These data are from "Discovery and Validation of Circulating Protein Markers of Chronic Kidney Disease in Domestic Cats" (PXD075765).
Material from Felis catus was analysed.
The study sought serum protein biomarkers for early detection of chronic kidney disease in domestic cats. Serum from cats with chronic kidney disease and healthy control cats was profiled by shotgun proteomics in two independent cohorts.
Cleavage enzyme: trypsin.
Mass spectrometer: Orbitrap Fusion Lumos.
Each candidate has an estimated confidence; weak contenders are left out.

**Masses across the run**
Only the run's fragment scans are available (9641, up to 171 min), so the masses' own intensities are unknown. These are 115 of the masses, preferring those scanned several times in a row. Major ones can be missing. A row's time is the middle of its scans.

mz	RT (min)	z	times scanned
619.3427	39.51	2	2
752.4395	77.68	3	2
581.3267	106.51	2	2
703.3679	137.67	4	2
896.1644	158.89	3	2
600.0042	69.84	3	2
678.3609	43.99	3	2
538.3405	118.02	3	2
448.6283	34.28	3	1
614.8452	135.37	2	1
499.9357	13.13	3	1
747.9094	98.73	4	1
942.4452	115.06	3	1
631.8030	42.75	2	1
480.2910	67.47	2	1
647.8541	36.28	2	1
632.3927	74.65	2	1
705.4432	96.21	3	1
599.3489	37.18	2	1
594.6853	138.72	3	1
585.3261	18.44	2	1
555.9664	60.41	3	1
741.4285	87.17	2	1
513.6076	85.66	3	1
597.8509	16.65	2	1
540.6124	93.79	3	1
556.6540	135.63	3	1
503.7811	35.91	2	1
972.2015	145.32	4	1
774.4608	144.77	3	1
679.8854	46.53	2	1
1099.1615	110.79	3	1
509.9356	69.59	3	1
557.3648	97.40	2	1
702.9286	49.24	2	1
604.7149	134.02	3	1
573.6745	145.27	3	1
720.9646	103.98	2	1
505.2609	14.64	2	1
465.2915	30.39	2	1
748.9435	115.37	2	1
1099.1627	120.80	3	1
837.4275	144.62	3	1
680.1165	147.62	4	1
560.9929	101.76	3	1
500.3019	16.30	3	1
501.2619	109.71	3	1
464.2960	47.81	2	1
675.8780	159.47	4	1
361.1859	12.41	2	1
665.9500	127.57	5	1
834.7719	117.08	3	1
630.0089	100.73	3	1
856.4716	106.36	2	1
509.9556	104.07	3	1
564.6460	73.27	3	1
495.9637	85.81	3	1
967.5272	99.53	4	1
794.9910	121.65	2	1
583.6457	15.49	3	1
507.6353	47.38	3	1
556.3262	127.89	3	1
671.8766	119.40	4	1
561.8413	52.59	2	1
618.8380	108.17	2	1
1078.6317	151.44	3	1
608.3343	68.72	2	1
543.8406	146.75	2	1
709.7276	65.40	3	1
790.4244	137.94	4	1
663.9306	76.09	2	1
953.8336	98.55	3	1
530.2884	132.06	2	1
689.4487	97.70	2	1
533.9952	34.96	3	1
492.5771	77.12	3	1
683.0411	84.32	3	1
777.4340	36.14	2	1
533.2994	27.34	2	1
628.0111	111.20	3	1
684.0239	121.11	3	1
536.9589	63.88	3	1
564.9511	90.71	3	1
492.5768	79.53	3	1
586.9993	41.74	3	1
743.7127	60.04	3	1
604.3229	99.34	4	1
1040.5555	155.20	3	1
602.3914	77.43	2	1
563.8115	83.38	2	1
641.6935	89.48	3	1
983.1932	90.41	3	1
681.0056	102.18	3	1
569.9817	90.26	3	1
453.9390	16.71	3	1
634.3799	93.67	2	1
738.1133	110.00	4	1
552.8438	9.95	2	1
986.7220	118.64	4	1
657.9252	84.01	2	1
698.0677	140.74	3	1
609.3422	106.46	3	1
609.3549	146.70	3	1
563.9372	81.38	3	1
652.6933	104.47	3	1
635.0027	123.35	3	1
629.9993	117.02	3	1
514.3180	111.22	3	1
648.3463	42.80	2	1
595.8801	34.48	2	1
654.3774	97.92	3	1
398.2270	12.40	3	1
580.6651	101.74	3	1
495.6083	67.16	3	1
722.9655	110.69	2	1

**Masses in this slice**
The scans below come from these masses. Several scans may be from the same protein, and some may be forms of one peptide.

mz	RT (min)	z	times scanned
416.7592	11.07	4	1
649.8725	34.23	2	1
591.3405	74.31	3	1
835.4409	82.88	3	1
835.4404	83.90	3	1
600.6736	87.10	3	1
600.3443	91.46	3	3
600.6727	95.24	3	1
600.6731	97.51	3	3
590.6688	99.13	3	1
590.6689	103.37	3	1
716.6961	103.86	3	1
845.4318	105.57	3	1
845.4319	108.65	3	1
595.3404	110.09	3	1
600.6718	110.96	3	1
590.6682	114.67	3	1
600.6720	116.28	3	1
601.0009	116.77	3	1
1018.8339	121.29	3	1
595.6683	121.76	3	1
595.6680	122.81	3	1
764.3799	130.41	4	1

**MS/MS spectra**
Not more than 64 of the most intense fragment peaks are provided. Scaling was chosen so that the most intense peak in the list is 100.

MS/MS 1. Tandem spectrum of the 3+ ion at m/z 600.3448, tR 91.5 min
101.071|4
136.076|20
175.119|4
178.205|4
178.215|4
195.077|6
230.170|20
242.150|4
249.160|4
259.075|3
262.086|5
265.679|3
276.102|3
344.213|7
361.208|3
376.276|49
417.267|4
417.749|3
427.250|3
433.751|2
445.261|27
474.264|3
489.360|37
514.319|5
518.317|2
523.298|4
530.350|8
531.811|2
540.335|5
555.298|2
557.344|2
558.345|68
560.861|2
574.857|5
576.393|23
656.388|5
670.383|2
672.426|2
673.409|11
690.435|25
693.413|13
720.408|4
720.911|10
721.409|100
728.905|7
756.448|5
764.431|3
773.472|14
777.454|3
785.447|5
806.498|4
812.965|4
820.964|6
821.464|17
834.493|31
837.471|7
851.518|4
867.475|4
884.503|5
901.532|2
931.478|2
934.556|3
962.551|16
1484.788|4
Best hit: (tmt)-NTLYLQM(ox)NSLK(tmt) (almost certain)
Protein: Ig-like domain-containing protein (A0ABI7Y1J8)
Fragment annotation:
101.07: imm Q
136.08: imm Y
230.17: whole tag
242.15: LQ internal
262.09: M(ox)N internal
276.10: QM(ox) internal
344.21: b1
376.28: y1
417.27: a2
427.25: b2-H2O
445.26: b2
474.26: y6-H2O²⁺
489.36: y2
530.35: a3
540.34: b3-H2O
558.35: b3
576.39: y3
672.43: y4-H2O
673.41: y4-NH3
690.44: y4
693.41: a4
721.41: b4
773.47: y5-CH4SO
806.50: a5
834.49: b5
837.47: y5
901.53: y6-CH4SO
934.56: a6
962.55: b6

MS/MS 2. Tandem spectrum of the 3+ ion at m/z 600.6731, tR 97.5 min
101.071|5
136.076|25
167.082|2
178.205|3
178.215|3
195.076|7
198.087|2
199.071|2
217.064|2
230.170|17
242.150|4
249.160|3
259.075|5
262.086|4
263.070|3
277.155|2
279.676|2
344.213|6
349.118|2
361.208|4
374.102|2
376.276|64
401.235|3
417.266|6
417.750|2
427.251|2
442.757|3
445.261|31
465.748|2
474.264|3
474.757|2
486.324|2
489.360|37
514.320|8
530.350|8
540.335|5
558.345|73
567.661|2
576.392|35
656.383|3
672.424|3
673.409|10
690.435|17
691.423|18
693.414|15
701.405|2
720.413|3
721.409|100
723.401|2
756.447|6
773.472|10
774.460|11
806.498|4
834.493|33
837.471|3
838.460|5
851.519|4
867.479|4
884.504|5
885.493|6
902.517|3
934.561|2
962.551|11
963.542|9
Best hit: (tmt)-NTLYLEM(ox)NSLK(tmt) (about even); alternatively (tmt)-NTLYLQM(ox)DSLK(tmt) (less likely); alternatively (tmt)-NTLYLQM(ox)N(deam)SLK(tmt) (less likely); alternatively (tmt)-NTLYLQ(deam)M(ox)NSLK(tmt) (less likely)
Protein: Ig-like domain-containing protein (A0ABI7Y1J8) (or a close relative), if the peptide is right
Fragment annotation (best match):
136.08: imm Y
230.17: whole tag
249.16: LY-CO internal
262.09: M(ox)N internal
277.16: LY internal
344.21: b1
349.12: M(ox)NS internal
376.28: y1
417.27: a2
427.25: b2-H2O
445.26: b2
474.76: y6-H2O²⁺
489.36: y2
530.35: a3
540.34: b3-H2O
558.35: b3
576.39: y3
672.42: y4-H2O
673.41: y4-NH3
690.44: y4
693.41: a4
721.41: b4
773.47: y5-CH4SO
806.50: a5
834.49: b5
837.47: y5
902.52: y6-CH4SO
963.54: b6

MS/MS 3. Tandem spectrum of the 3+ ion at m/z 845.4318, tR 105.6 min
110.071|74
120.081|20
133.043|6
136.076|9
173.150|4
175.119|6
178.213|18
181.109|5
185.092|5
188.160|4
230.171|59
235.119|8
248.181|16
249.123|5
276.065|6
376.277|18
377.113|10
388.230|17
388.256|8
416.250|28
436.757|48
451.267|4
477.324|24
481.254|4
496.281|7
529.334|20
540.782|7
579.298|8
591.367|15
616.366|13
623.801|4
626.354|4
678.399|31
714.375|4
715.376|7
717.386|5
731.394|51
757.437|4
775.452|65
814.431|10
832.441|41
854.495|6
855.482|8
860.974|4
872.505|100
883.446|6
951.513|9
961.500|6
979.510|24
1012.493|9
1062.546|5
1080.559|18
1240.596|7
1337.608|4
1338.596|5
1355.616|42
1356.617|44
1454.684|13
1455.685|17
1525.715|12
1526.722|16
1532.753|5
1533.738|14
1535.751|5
Best hit: (tmt)-WLSDTFTC(cam)N(deam)VAHPPSNTK(tmt) (almost certain)
Protein: a variant or close relative of Ig-like domain-containing protein (A0ABI7Y1J8)
Fragment annotation:
110.07: imm H
120.08: imm F
133.04: imm C(cam)
185.09: PS internal
230.17: whole tag
235.12: HP internal
249.12: TF internal
276.07: C(cam)N(deam) internal
376.28: y1
377.11: TC(cam)N(deam) internal
388.23: y5²⁺
388.26: a1
416.25: b1
436.76: y6²⁺
477.32: y2
496.28: y7-H2O²⁺
529.33: b2
591.37: y3
616.37: b3
678.40: y4
731.39: b4
757.44: y5-H2O
775.45: y5
814.43: b5-H2O
832.44: b5
854.50: y6-H2O
855.48: y6-NH3
872.51: y6
951.51: a6
961.50: b6-H2O
979.51: b6
1062.55: b7-H2O
1080.56: b7
1240.60: b8
1337.61: b9-H2O
1338.60: b9-NH3
1355.62: b9
1356.62: b9 iso1
1454.68: b10
1455.69: b10 iso1
1525.72: b11
1526.72: b11 iso1

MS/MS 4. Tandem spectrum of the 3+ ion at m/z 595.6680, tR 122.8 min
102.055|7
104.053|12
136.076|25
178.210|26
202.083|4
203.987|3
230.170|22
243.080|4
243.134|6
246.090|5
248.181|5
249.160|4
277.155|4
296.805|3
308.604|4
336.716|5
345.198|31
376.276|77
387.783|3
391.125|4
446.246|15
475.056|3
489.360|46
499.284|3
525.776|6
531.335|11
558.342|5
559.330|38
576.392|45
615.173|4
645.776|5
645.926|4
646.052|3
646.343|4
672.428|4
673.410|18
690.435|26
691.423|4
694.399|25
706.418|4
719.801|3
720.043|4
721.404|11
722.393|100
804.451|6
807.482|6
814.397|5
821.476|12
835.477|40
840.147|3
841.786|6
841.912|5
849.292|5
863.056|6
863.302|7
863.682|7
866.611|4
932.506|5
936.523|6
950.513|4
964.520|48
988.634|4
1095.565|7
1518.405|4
Best hit: (tmt)-N(deam)TLYLEMNSLK(tmt) (almost certain)
Protein: Ig-like domain-containing protein (A0ABI7Y1J8) (or a close relative)
Fragment annotation:
102.06: imm E
104.05: imm M
136.08: imm Y
202.08: NS internal
230.17: whole tag
243.13: LE internal
246.09: MN internal
249.16: LY-CO internal
277.16: LY internal
336.72: y4-H2O²⁺
345.20: b1
376.28: y1
446.25: b2
489.36: y2
531.34: a3
559.33: b3
576.39: y3
672.43: y4-H2O
673.41: y4-NH3
690.44: y4
694.40: a4
722.39: b4
804.45: y5-NH3
807.48: a5
821.48: y5
835.48: b5
932.51: y6-H2O
936.52: a6
950.51: y6
964.52: b6
1095.57: b7

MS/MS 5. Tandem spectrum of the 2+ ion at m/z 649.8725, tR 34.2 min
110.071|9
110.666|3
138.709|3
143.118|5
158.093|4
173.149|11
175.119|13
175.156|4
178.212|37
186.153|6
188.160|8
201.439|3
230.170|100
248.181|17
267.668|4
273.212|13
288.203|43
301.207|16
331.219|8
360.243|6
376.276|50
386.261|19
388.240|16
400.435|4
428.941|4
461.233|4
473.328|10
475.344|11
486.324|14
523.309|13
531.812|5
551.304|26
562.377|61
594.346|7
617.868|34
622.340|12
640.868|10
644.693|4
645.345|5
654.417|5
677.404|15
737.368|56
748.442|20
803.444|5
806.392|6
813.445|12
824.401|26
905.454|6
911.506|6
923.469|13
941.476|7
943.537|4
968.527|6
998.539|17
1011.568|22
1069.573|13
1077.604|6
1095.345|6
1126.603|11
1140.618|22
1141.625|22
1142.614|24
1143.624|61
Best hit: (tmt)-TGYADSVK(tmt) (almost certain)
Protein: Ig-like domain-containing protein (A0ABI7Y1J8)
Fragment annotation:
230.17: whole tag
331.22: b1
360.24: a2
376.28: y1
388.24: b2
475.34: y2
523.31: a3
551.30: b3
562.38: y3
594.35: a4
622.34: b4
640.87: precursor-H2O²⁺
677.40: y4
737.37: b5
748.44: y5
806.39: b6-H2O
824.40: b6
905.45: b7-H2O
911.51: y6
923.47: b7
968.53: y7

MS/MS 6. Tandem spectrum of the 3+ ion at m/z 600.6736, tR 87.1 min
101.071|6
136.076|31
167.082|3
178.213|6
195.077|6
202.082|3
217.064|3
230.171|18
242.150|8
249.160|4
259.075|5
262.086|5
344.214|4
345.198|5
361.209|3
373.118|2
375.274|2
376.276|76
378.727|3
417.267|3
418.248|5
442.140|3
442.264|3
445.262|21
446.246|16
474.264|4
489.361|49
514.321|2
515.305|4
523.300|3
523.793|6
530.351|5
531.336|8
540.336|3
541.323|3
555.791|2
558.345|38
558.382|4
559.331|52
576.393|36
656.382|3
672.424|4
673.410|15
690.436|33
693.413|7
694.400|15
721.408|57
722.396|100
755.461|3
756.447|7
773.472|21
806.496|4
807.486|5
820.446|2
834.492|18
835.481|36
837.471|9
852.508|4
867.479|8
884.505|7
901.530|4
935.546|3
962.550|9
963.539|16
Compared with scan 4, this peptide measures about 15.02 Da heavier. The peaks in common include scan 4's y1, y2, y3 and y4.
Best hit: (tmt)-NTLYLEM(ox)NSLK(tmt) (almost certain)
Protein: Ig-like domain-containing protein (A0ABI7Y1J8) (or a close relative)
Fragment annotation:
136.08: imm Y
202.08: NS internal
230.17: whole tag
262.09: M(ox)N internal
344.21: b1
376.28: y1
417.27: a2
445.26: b2
489.36: y2
530.35: a3
540.34: b3-H2O
541.32: b3-NH3
558.35: b3
558.38: y3-H2O
576.39: y3
672.42: y4-H2O
673.41: y4-NH3
690.44: y4
693.41: a4
721.41: b4
773.47: y5-CH4SO
806.50: a5
820.45: y5-NH3
834.49: b5
837.47: y5
935.55: a6
963.54: b6

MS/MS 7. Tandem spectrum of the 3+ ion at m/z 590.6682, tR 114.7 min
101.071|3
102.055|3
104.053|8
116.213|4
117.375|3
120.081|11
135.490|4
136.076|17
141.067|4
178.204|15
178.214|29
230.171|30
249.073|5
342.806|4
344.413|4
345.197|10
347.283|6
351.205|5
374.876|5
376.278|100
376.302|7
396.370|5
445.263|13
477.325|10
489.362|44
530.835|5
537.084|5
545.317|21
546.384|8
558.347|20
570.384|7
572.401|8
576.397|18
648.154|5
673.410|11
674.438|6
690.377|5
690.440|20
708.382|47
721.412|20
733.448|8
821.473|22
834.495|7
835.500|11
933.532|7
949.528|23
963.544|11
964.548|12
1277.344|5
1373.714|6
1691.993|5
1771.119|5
Best hit: (tmt)-N(deam)TVYLQMNSLK(tmt) (highly likely)
Protein: a variant or close relative of Ig-like domain-containing protein (A0ABI7Y1J8)
Fragment annotation:
101.07: imm Q
104.05: imm M
136.08: imm Y
230.17: whole tag
345.20: b1
376.28: y1
489.36: y2
545.32: b3
576.40: y3
673.41: y4-NH3
690.38: b4-H2O
690.44: y4
708.38: b4
821.47: b5
949.53: b6

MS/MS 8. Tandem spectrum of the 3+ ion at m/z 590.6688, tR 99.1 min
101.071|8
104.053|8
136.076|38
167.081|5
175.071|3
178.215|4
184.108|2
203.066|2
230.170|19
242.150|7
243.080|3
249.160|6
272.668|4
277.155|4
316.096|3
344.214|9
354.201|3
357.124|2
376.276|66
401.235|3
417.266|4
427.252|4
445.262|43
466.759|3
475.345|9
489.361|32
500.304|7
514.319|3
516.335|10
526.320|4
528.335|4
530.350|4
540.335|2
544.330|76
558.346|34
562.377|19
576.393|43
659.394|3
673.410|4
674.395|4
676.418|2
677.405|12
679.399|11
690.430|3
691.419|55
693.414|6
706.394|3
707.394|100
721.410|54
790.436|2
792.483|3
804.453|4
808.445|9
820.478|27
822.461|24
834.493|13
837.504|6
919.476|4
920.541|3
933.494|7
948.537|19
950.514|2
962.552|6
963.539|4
The same precursor as scan 7, but 16 min earlier. A modification may sit on another residue here, which would move the fragments between the two sites. Recurring here: scan 7's y1, y2 and y3.
Best hit: (tmt)-NTVYLQMN(deam)SLK(tmt) (almost certain)
Protein: a variant or close relative of Ig-like domain-containing protein (A0ABI7Y1J8)
Fragment annotation:
101.07: imm Q
104.05: imm M
136.08: imm Y
175.07: N(deam)S-CO internal
203.07: N(deam)S internal
230.17: whole tag
242.15: LQ internal
249.16: YL-CO internal
277.16: YL internal
344.21: b1
376.28: y1
417.27: a2
427.25: b2-H2O
445.26: b2
466.76: y6-H2O²⁺
489.36: y2
516.34: a3
526.32: b3-H2O
544.33: b3
576.39: y3
673.41: y4-H2O
674.40: y4-NH3
679.40: a4
691.42: y4
707.39: b4
792.48: a5
804.45: y5-H2O
820.48: b5
822.46: y5
920.54: a6
933.49: y6-NH3
948.54: b6
950.51: y6

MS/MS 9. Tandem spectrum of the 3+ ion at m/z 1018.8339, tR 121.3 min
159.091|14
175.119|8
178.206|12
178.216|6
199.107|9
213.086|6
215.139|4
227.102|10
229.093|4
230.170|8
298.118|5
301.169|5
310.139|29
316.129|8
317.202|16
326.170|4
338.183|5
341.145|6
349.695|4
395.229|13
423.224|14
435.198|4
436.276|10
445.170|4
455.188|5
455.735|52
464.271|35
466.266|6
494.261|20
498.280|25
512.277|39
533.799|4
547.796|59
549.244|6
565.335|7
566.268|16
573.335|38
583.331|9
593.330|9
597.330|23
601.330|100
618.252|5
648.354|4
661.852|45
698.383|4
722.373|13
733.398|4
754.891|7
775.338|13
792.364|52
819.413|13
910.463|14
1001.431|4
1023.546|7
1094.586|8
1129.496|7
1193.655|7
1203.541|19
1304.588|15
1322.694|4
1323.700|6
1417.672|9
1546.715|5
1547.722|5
Best hit: (tmt)-SFHPPDIAVEWEITGQPEPENNYR (almost certain)
Protein: a variant or close relative of Ig-like domain-containing protein (A0ABI7Y1J8)
Fragment annotation:
159.09: imm W
175.12: y1
199.11: PE-CO internal
213.09: PD internal
215.14: IT internal
227.10: PE internal
229.09: NN internal
230.17: whole tag
298.12: EW-H2O internal
301.17: b3²⁺
310.14: PPD internal
316.13: EW internal
317.20: b1
326.17: PDI internal
338.18: y2
341.15: PEN internal
349.70: b4²⁺
423.22: PPDI internal
435.20: y3-NH3
436.28: a2
445.17: EWE internal
455.19: PENN internal
455.74: b6²⁺
464.27: b2
494.26: PPDIA internal
512.28: b7²⁺
547.80: b8²⁺
549.24: y4-NH3
566.27: y4
573.34: a3
593.33: PPDIAV internal
597.33: b9²⁺
601.33: b3
618.25: PENNY internal
661.85: b10²⁺
698.38: b4
754.89: b11²⁺
775.34: y6-NH3
792.36: y6
819.41: b12²⁺
910.46: b6
1001.43: y8-NH3
1023.55: b7
1094.59: b8
1129.50: y9-NH3
1193.66: b9
1203.54: y10
1304.59: y11
1322.69: b10
1323.70: b10 iso1
1417.67: y12
1546.72: y13
1547.72: y13 iso1

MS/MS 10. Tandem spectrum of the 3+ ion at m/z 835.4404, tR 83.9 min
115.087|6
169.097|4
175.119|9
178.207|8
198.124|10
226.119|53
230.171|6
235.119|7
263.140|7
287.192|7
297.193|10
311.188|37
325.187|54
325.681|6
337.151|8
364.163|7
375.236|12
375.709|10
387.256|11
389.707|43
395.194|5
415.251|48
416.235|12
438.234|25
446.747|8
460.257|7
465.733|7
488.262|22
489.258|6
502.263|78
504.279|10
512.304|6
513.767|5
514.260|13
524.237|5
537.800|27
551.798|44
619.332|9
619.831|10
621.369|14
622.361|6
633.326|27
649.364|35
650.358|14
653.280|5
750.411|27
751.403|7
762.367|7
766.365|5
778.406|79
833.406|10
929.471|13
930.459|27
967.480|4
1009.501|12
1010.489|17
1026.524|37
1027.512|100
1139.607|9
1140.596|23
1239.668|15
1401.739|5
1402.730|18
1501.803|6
Best hit: (tmt)-GQPHEPQVYVLPPAQ(deam)EELSR (almost certain)
Protein: a variant or close relative of Ig-like domain-containing protein (A0ABI7Y1J8)
Fragment annotation:
169.10: PA internal
175.12: y1
198.12: QP-CO internal
226.12: QP internal
230.17: whole tag
235.12: PH internal
263.14: VY internal
287.19: b1
325.19: b4²⁺
364.16: PHE internal
375.24: y3
387.26: a2
389.71: b5²⁺
395.19: PPAQ(deam) internal
415.25: b2
438.23: b6²⁺
465.73: y8²⁺
502.26: b7²⁺
504.28: y4
512.30: b3
514.26: y9²⁺
524.24: PPAQ(deam)E internal
551.80: b8²⁺
621.37: a4
633.33: y5
649.36: b4
653.28: PPAQ(deam)EE internal
750.41: a5
751.40: y13²⁺
762.37: y6
778.41: b5
833.41: y7
930.46: y8
1009.50: y9-H2O
1010.49: y9-NH3
1027.51: y9
1140.60: y10
1239.67: y11
1402.73: y12
1501.80: y13

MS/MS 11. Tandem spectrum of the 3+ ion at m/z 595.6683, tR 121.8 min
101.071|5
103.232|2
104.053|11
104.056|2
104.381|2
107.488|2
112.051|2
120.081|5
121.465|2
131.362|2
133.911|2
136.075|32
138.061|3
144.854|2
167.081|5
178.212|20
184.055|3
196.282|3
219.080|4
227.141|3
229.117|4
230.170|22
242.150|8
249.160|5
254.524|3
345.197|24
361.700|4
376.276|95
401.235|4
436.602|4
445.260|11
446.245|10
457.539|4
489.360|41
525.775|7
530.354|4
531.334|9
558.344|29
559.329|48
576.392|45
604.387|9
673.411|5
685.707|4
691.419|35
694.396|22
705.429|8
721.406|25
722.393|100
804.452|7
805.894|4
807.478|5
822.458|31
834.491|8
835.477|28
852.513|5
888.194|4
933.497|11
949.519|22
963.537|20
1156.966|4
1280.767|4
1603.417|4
Best hit: (tmt)-N(deam)TLYLQMDSLK(tmt) (almost certain)
Protein: Ig-like domain-containing protein (A0ABI7Y1J8) (or a close relative)
Fragment annotation:
101.07: imm Q
104.05: imm M
136.08: imm Y
230.17: whole tag
242.15: LQ internal
345.20: b1
376.28: y1
446.25: b2
489.36: y2
531.33: a3
559.33: b3
576.39: y3
673.41: y4-H2O
691.42: y4
694.40: a4
722.39: b4
804.45: y5-H2O
807.48: a5
822.46: y5
835.48: b5
933.50: y6-NH3
963.54: b6

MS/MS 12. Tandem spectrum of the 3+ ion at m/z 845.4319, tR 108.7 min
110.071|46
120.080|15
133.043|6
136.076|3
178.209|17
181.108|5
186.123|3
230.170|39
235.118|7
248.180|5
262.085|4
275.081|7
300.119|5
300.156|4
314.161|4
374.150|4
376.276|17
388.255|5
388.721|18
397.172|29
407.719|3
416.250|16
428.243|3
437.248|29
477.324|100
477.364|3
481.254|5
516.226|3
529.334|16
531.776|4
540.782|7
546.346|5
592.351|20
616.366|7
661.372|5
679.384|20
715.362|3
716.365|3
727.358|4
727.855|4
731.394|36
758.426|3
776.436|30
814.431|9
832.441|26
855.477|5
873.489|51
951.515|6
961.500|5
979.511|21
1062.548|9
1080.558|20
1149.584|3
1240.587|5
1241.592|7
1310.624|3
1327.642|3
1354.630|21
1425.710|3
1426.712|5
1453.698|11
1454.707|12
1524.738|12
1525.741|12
Same precursor as scan 3, but 3 min later. A modification may sit on another residue here, which would move the fragments between the two sites. The peaks in common include that scan's b3, b4, b5, b6, b7, b8, y1 and y2.
Best hit: (tmt)-WLSDTFTC(cam)NVAHPPSN(deam)TK(tmt) (almost certain)
Protein: a variant or close relative of Ig-like domain-containing protein (A0ABI7Y1J8)
Fragment annotation:
110.07: imm H
120.08: imm F
133.04: imm C(cam)
230.17: whole tag
235.12: HP internal
262.09: TC(cam) internal
275.08: C(cam)N internal
300.12: PSN(deam) internal
374.15: C(cam)NV internal
376.28: y1
388.26: a1
388.72: y5²⁺
397.17: PPSN(deam) internal
416.25: b1
428.24: y6-H2O²⁺
437.25: y6²⁺
477.32: y2
529.33: b2
592.35: y3
616.37: b3
661.37: y4-H2O
679.38: y4
731.39: b4
758.43: y5-H2O
776.44: y5
814.43: b5-H2O
832.44: b5
855.48: y6-H2O
873.49: y6
951.52: a6
961.50: b6-H2O
979.51: b6
1062.55: b7-H2O
1080.56: b7
1240.59: b8
1241.59: b8 iso1
1354.63: b9
1425.71: a10
1426.71: a10 iso1
1453.70: b10
1454.71: b10 iso1
1524.74: b11
1525.74: b11 iso1

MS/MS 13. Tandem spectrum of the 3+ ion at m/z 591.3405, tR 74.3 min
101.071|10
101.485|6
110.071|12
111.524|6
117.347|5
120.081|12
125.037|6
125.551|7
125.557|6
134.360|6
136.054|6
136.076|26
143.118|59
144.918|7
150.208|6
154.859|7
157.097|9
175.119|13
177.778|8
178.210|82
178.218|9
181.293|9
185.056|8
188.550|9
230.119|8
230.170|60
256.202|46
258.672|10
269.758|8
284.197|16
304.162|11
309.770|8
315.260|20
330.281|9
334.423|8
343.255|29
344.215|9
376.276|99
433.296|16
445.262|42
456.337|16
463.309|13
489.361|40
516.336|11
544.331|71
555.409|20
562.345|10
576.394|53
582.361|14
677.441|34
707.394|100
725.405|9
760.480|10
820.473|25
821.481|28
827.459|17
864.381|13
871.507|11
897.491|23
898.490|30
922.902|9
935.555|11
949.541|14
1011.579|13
Best hit: (tmt)-NTVYLQM(ox)TSLK(tmt) (almost certain)
Protein: a variant or close relative of Ig-like domain-containing protein (A0ABI7Y1J8)
Fragment annotation:
101.07: imm Q
136.08: imm Y
230.17: whole tag
344.22: b1
376.28: y1
445.26: b2
489.36: y2
516.34: a3
544.33: b3
576.39: y3
677.44: y4
707.39: b4
760.48: y5-CH4SO
820.47: b5

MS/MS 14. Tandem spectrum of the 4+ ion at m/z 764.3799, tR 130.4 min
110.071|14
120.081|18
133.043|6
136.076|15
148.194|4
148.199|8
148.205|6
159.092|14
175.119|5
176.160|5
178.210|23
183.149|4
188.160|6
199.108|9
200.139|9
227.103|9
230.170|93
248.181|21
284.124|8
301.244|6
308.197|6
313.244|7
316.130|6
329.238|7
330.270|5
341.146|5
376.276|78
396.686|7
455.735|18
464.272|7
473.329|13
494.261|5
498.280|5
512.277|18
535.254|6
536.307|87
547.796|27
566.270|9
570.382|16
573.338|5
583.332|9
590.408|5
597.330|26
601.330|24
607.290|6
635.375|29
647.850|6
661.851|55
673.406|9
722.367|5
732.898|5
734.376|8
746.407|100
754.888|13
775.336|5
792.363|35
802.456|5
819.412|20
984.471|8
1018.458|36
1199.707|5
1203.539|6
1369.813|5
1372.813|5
Same neutral mass as scan 9, at another charge, but 9 min later. Shared peaks include scan 9's b9²⁺, b10²⁺, b11²⁺, b12²⁺, y1, y4, y6 and y10.
Best hit: (tmt)-SFHPPDIAVEWEITGQPEPENNYR (almost certain)
Protein: a variant or close relative of Ig-like domain-containing protein (A0ABI7Y1J8)
Fragment annotation:
110.07: imm H
120.08: imm F
136.08: imm Y
159.09: imm W
175.12: y1
230.17: whole tag
341.15: PEN internal
396.69: y6²⁺
455.74: b6²⁺
464.27: b2
494.26: PPDIA internal
512.28: b7²⁺
547.80: b8²⁺
566.27: y4
573.34: a3
597.33: b9²⁺
601.33: b3
661.85: b10²⁺
754.89: b11²⁺
775.34: y6-NH3
792.36: y6
819.41: b12²⁺
1018.46: y8
1203.54: y10

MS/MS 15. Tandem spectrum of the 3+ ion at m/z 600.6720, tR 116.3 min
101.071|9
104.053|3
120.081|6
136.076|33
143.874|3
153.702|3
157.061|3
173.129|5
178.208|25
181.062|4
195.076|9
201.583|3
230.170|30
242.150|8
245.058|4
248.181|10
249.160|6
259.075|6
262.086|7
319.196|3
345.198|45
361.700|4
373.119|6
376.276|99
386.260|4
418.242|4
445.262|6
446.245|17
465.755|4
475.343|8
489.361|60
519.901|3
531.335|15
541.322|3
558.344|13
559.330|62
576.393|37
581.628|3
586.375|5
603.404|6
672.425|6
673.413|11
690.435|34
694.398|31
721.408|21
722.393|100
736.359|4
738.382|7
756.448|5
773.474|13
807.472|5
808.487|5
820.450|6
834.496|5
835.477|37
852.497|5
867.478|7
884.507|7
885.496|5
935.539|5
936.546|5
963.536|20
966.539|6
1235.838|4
Compared with scan 1, this peptide measures about 0.98 Da heavier. The peaks in common include that scan's y1, y2, y3 and y4. Moved by the same mass: that scan's b1 to 345.20, b2 to 446.25, b3 to 559.33, b4 to 722.39, b5 to 835.48.
Best hit: (tmt)-N(deam)TLYLQM(ox)NSLK(tmt) (highly likely); alternatively (tmt)-N(deam)TIYLQM(ox)NSLK(tmt) (less likely)
I/L variants: identical fragment masses.
Protein: Ig-like domain-containing protein (A0ABI7Y1J8)
Fragment annotation (best match):
101.07: imm Q
104.05: imm M
136.08: imm Y
230.17: whole tag
242.15: LQ internal
262.09: M(ox)N internal
345.20: b1
376.28: y1
446.25: b2
489.36: y2
531.34: a3
541.32: b3-H2O
559.33: b3
576.39: y3
672.43: y4-H2O
673.41: y4-NH3
690.44: y4
694.40: a4
722.39: b4
773.47: y5-CH4SO
820.45: y5-NH3
835.48: b5
935.54: a6
936.55: a6 iso1
963.54: b6

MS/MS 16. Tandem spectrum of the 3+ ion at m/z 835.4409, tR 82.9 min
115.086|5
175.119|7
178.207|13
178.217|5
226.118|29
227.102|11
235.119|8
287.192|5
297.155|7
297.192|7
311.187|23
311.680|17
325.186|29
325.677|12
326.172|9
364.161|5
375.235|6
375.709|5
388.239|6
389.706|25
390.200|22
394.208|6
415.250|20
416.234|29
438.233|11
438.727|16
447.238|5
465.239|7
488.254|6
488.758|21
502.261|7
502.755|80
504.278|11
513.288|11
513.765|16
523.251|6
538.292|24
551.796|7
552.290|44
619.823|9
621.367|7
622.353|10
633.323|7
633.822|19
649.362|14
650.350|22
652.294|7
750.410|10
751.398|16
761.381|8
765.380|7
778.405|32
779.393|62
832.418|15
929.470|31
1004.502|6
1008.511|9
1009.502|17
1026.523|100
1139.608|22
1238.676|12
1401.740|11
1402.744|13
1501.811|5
Same precursor as scan 10. A modification may sit on another residue here, which would move the fragments between the two sites. Shared peaks include that scan's b1, y1, y3, y4 and y5.
Best hit: (tmt)-GQ(deam)PHEPQVYVLPPAQEELSR (highly likely); alternatively (tmt)-GQPHEPQ(deam)VYVLPPAQEELSR (less likely)
Positional isomers that this scan does not fully resolve.
Protein: a variant or close relative of Ig-like domain-containing protein (A0ABI7Y1J8)
Fragment annotation (best match):
175.12: y1
226.12: PQ internal
227.10: Q(deam)P internal
235.12: PH internal
287.19: b1
297.16: PAQ internal
325.19: PQV internal
325.68: b4²⁺
364.16: Q(deam)PH internal
375.24: y3
388.24: a2
390.20: b5²⁺
394.21: PPAQ internal
416.23: b2
438.73: b6²⁺
465.24: y8²⁺
488.25: PQVY internal
502.76: b7²⁺
504.28: y4
513.29: b3
513.77: y9²⁺
523.25: PPAQE internal
552.29: b8²⁺
622.35: a4
633.32: y5
633.82: b9²⁺
650.35: b4
652.29: PPAQEE internal
751.40: a5
761.38: y6
779.39: b5
832.42: y7
929.47: y8
1004.50: b7
1008.51: y9-H2O
1009.50: y9-NH3
1026.52: y9
1139.61: y10
1238.68: y11
1401.74: y12
1402.74: y12 iso1

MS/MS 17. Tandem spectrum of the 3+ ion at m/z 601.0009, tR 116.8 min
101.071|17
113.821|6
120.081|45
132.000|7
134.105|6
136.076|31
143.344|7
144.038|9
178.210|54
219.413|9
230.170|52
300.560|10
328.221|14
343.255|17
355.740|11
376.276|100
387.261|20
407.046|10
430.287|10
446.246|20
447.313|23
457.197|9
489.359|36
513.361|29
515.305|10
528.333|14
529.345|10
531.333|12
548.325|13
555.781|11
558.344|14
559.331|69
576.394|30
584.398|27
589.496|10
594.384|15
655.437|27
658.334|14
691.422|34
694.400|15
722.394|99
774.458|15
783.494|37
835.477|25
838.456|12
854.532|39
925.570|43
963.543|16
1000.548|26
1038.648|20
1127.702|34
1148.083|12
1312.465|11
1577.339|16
Compared with scan 11, this peptide measures about 16.00 Da heavier. Recurring here: that scan's b3, b4, b5, b6, y1, y2, y3 and y4. Shifted by that mass: scan 11's y5 to 838.46.
Best hit: (tmt)-N(deam)TLYLQM(ox)DSLK(tmt) (almost certain)
Protein: Ig-like domain-containing protein (A0ABI7Y1J8) (or a close relative)
Fragment annotation:
101.07: imm Q
136.08: imm Y
230.17: whole tag
376.28: y1
446.25: b2
489.36: y2
531.33: a3
559.33: b3
576.39: y3
691.42: y4
694.40: a4
722.39: b4
774.46: y5-CH4SO
835.48: b5
838.46: y5
963.54: b6

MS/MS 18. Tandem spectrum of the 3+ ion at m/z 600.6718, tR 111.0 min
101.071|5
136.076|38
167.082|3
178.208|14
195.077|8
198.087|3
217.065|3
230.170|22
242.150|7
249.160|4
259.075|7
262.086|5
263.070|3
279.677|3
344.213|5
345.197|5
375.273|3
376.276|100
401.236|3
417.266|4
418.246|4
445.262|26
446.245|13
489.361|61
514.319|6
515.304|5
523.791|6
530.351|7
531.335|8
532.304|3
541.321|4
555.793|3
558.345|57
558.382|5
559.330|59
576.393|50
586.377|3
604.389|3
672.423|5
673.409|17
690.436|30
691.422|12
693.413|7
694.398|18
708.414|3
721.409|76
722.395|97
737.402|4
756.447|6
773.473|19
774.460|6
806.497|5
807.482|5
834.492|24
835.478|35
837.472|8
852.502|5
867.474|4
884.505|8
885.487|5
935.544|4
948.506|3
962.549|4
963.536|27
The same precursor as scan 6, but 24 min later. Shared peaks include that scan's b4, b5, b6, y1, y2, y3, y4 and y5.
Best hit: (tmt)-NTLYLEM(ox)NSLK(tmt) (almost certain)
Protein: Ig-like domain-containing protein (A0ABI7Y1J8) (or a close relative)
Fragment annotation:
136.08: imm Y
230.17: whole tag
262.09: M(ox)N internal
344.21: b1
376.28: y1
417.27: a2
445.26: b2
489.36: y2
530.35: a3
541.32: b3-NH3
558.35: b3
558.38: y3-H2O
576.39: y3
672.42: y4-H2O
673.41: y4-NH3
690.44: y4
693.41: a4
721.41: b4
773.47: y5-CH4SO
806.50: a5
834.49: b5
837.47: y5
935.54: a6
948.51: y6-H2O
963.54: b6

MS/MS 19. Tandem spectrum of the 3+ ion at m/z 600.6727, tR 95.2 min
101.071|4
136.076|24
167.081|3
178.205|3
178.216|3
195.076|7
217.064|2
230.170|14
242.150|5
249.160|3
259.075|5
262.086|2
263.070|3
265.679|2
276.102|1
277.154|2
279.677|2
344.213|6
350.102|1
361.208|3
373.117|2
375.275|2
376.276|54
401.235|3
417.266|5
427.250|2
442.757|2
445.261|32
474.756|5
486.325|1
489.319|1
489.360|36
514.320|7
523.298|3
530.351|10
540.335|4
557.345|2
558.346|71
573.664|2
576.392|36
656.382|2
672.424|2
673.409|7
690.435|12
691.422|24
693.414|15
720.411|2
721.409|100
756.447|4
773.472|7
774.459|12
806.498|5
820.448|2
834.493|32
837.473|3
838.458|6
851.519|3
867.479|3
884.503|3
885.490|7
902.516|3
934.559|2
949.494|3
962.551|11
Against scan 17, this peptide measures about 0.98 Da lighter. Recurring here: that scan's y1, y2, y3, y4 and y5. Shifted by that mass: scan 17's b2 to 445.26, b3 to 558.35, b4 to 721.41, b5 to 834.49, b6 to 962.55.
Best hit: (tmt)-NTLYLQM(ox)DSLK(tmt) (almost certain)
Protein: Ig-like domain-containing protein (A0ABI7Y1J8) (or a close relative)
Fragment annotation:
101.07: imm Q
136.08: imm Y
230.17: whole tag
242.15: LQ internal
249.16: LY-CO internal
263.07: M(ox)D internal
276.10: QM(ox) internal
277.15: LY internal
344.21: b1
350.10: M(ox)DS internal
376.28: y1
417.27: a2
427.25: b2-H2O
445.26: b2
474.76: y6-H2O²⁺
489.36: y2
530.35: a3
540.34: b3-H2O
558.35: b3
576.39: y3
673.41: y4-H2O
691.42: y4
693.41: a4
721.41: b4
774.46: y5-CH4SO
806.50: a5
820.45: y5-H2O
834.49: b5
838.46: y5
902.52: y6-CH4SO
934.56: a6
949.49: y6-NH3
962.55: b6

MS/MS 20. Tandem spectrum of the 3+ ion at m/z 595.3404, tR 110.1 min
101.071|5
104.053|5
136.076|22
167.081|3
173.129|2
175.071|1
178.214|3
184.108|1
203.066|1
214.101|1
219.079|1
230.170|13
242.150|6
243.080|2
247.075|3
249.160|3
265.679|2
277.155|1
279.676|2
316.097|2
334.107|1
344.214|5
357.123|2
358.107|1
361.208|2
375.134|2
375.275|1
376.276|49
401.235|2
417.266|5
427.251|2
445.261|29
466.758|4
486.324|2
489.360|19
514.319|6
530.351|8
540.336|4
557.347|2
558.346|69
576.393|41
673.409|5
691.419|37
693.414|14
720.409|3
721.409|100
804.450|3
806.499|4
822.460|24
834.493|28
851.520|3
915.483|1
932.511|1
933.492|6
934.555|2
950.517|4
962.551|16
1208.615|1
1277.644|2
Compared with scan 11, the neutral mass is about 0.98 Da lighter. Shared peaks include scan 11's y1, y2, y3, y4 and y5. Shifted by that mass: scan 11's b1 to 344.21, b2 to 445.26, b3 to 558.35, b4 to 721.41, b5 to 834.49.
Best hit: (tmt)-NTLYLQMDSLK(tmt) (almost certain)
Protein: Ig-like domain-containing protein (A0ABI7Y1J8) (or a close relative)
Fragment annotation:
101.07: imm Q
104.05: imm M
136.08: imm Y
175.07: DS-CO internal
203.07: DS internal
219.08: MD-CO internal
230.17: whole tag
242.15: LQ internal
247.08: MD internal
249.16: LY-CO internal
277.16: LY internal
316.10: MDS-H2O internal
334.11: MDS internal
344.21: b1
375.13: QMD internal
376.28: y1
417.27: a2
427.25: b2-H2O
445.26: b2
466.76: y6-H2O²⁺
489.36: y2
530.35: a3
540.34: b3-H2O
558.35: b3
576.39: y3
673.41: y4-H2O
691.42: y4
693.41: a4
721.41: b4
804.45: y5-H2O
806.50: a5
822.46: y5
834.49: b5
932.51: y6-H2O
933.49: y6-NH3
934.56: a6
950.52: y6
962.55: b6
1208.62: b8
1277.64: b9-H2O

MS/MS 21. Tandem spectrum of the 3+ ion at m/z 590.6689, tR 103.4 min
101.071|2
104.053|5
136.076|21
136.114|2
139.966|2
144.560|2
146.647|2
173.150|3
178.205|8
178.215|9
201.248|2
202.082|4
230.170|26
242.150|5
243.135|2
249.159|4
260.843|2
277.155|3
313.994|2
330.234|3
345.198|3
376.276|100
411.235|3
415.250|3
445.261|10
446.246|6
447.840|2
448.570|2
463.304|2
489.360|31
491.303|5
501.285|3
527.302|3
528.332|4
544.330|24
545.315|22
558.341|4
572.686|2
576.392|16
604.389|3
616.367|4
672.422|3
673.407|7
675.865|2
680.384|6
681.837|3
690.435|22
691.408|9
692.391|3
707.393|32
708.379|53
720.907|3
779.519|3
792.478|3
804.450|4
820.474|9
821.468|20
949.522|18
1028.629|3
The same precursor as scan 8, but 4 min later. A modification may sit on another residue here, which would move the fragments between the two sites. The peaks in common include that scan's b2, b3, b4, b5, y1, y2 and y3.
Best hit: (tmt)-NTVYLQ(deam)MNSLK(tmt) (more likely than not); alternatively (tmt)-N(deam)TVYLQMNSLK(tmt) (less likely)
Positional isomers that this scan does not fully resolve.
Protein: a variant or close relative of Ig-like domain-containing protein (A0ABI7Y1J8)
Fragment annotation (best match):
104.05: imm M
136.08: imm Y
202.08: NS internal
230.17: whole tag
243.14: LQ(deam) internal
249.16: YL-CO internal
277.16: YL internal
376.28: y1
445.26: b2
489.36: y2
527.30: b3-NH3
544.33: b3
576.39: y3
672.42: y4-H2O
673.41: y4-NH3
690.44: y4
707.39: b4
792.48: a5
804.45: y5-NH3
820.47: b5
821.47: y5
949.52: b6

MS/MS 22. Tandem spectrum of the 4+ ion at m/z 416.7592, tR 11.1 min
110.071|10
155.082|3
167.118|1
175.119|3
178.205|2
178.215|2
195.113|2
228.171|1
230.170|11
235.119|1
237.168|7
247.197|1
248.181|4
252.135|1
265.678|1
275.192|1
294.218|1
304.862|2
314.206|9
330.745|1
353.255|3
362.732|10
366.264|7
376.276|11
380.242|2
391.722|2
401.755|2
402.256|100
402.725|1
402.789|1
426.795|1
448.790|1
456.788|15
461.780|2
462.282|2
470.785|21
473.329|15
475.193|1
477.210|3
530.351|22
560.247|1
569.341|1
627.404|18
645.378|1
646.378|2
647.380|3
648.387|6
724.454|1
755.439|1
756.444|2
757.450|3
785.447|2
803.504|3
Best hit: (tmt)-K(tmt)TDHPPGPK(tmt) (almost certain)
Protein: Ig-like domain-containing protein (A0ABI7Y1J8)
Fragment annotation:
110.07: imm H
155.08: PG internal
167.12: PP-CO internal
195.11: PP internal
230.17: whole tag
235.12: HP internal
237.17: y2²⁺
252.14: PPG internal
265.68: y3²⁺
294.22: b1²⁺
314.21: y4²⁺
362.73: y5²⁺
376.28: y1
402.26: b3²⁺
461.78: b4-H2O²⁺
462.28: b4-H2O²⁺ iso1
470.79: b4²⁺
473.33: y2
530.35: y3
627.40: y4
724.45: y5
803.50: b3

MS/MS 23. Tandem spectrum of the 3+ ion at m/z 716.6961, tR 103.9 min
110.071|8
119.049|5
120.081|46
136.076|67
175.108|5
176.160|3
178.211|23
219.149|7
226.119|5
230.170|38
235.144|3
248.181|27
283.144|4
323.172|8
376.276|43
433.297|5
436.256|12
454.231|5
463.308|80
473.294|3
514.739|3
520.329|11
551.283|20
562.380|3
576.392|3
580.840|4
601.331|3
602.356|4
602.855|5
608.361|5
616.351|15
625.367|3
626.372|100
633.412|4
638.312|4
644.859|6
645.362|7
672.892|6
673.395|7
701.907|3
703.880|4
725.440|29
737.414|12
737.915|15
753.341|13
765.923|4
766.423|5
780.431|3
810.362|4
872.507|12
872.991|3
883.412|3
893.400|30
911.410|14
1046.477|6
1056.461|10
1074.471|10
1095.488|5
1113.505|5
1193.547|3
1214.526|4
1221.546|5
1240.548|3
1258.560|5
Best hit: TTPPQLDSDGTYFVYSK(tmt) (highly likely)
Protein: a variant or close relative of Ig-like domain-containing protein (A0ABI7Y1J8)
Fragment annotation:
120.08: imm F
136.08: imm Y
175.11: a2
226.12: PQ internal
230.17: whole tag
323.17: PPQ internal
376.28: y1
436.26: PPQL internal
454.23: PQLD internal
463.31: y2
551.28: PPQLD internal
608.36: y3-H2O
626.37: y3
638.31: PPQLDS internal
725.44: y4
872.51: y5
1095.49: b11-H2O
1113.51: b11
1258.56: b12-H2O

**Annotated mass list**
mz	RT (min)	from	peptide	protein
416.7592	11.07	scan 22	(tmt)-K(tmt)TDHPPGPK(tmt)	Ig-like domain-containing protein (A0ABI7Y1J8)
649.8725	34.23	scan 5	(tmt)-TGYADSVK(tmt)	Ig-like domain-containing protein (A0ABI7Y1J8)
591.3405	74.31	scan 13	(tmt)-NTVYLQM(ox)TSLK(tmt)	a variant or close relative of Ig-like domain-containing protein (A0ABI7Y1J8)
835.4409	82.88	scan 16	(tmt)-GQ(deam)PHEPQVYVLPPAQEELSR (site uncertain)	a variant or close relative of Ig-like domain-containing protein (A0ABI7Y1J8)
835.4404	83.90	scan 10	(tmt)-GQPHEPQVYVLPPAQ(deam)EELSR	a variant or close relative of Ig-like domain-containing protein (A0ABI7Y1J8)
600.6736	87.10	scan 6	(tmt)-NTLYLEM(ox)NSLK(tmt)	Ig-like domain-containing protein (A0ABI7Y1J8) (or a close relative)
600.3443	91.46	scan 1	(tmt)-NTLYLQM(ox)NSLK(tmt)	Ig-like domain-containing protein (A0ABI7Y1J8)
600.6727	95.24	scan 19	(tmt)-NTLYLQM(ox)DSLK(tmt)	Ig-like domain-containing protein (A0ABI7Y1J8) (or a close relative)
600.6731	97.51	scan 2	(tmt)-NTLYLEM(ox)NSLK(tmt) (only a guess)	Ig-like domain-containing protein (A0ABI7Y1J8) (or a close relative), if the peptide is right
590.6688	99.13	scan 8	(tmt)-NTVYLQMN(deam)SLK(tmt)	a variant or close relative of Ig-like domain-containing protein (A0ABI7Y1J8)
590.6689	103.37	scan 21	(tmt)-NTVYLQ(deam)MNSLK(tmt) (site uncertain)	a variant or close relative of Ig-like domain-containing protein (A0ABI7Y1J8)
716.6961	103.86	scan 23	TTPPQLDSDGTYFVYSK(tmt)	a variant or close relative of Ig-like domain-containing protein (A0ABI7Y1J8)
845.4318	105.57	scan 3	(tmt)-WLSDTFTC(cam)N(deam)VAHPPSNTK(tmt)	a variant or close relative of Ig-like domain-containing protein (A0ABI7Y1J8)
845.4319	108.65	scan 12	(tmt)-WLSDTFTC(cam)NVAHPPSN(deam)TK(tmt)	a variant or close relative of Ig-like domain-containing protein (A0ABI7Y1J8)
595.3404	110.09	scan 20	(tmt)-NTLYLQMDSLK(tmt)	Ig-like domain-containing protein (A0ABI7Y1J8) (or a close relative)
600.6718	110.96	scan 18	(tmt)-NTLYLEM(ox)NSLK(tmt)	Ig-like domain-containing protein (A0ABI7Y1J8) (or a close relative)
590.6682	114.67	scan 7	(tmt)-N(deam)TVYLQMNSLK(tmt)	a variant or close relative of Ig-like domain-containing protein (A0ABI7Y1J8)
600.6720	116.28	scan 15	(tmt)-N(deam)TLYLQM(ox)NSLK(tmt)	Ig-like domain-containing protein (A0ABI7Y1J8)
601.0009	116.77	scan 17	(tmt)-N(deam)TLYLQM(ox)DSLK(tmt)	Ig-like domain-containing protein (A0ABI7Y1J8) (or a close relative)
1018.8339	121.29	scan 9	(tmt)-SFHPPDIAVEWEITGQPEPENNYR	a variant or close relative of Ig-like domain-containing protein (A0ABI7Y1J8)
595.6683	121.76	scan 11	(tmt)-N(deam)TLYLQMDSLK(tmt)	Ig-like domain-containing protein (A0ABI7Y1J8) (or a close relative)
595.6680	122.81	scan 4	(tmt)-N(deam)TLYLEMNSLK(tmt)	Ig-like domain-containing protein (A0ABI7Y1J8) (or a close relative)
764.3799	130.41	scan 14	(tmt)-SFHPPDIAVEWEITGQPEPENNYR	a variant or close relative of Ig-like domain-containing protein (A0ABI7Y1J8)

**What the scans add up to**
- Scans 1, 3, 4, 5, 6, 7, 8, 9, 10, 11, 12, 13, 14, 15, 16, 17, 18, 19, 20, 21, 22 and 23: 11 peptides of Ig-like domain-containing protein (A0ABI7Y1J8) or of its close relatives. Scan 2 may belong here too.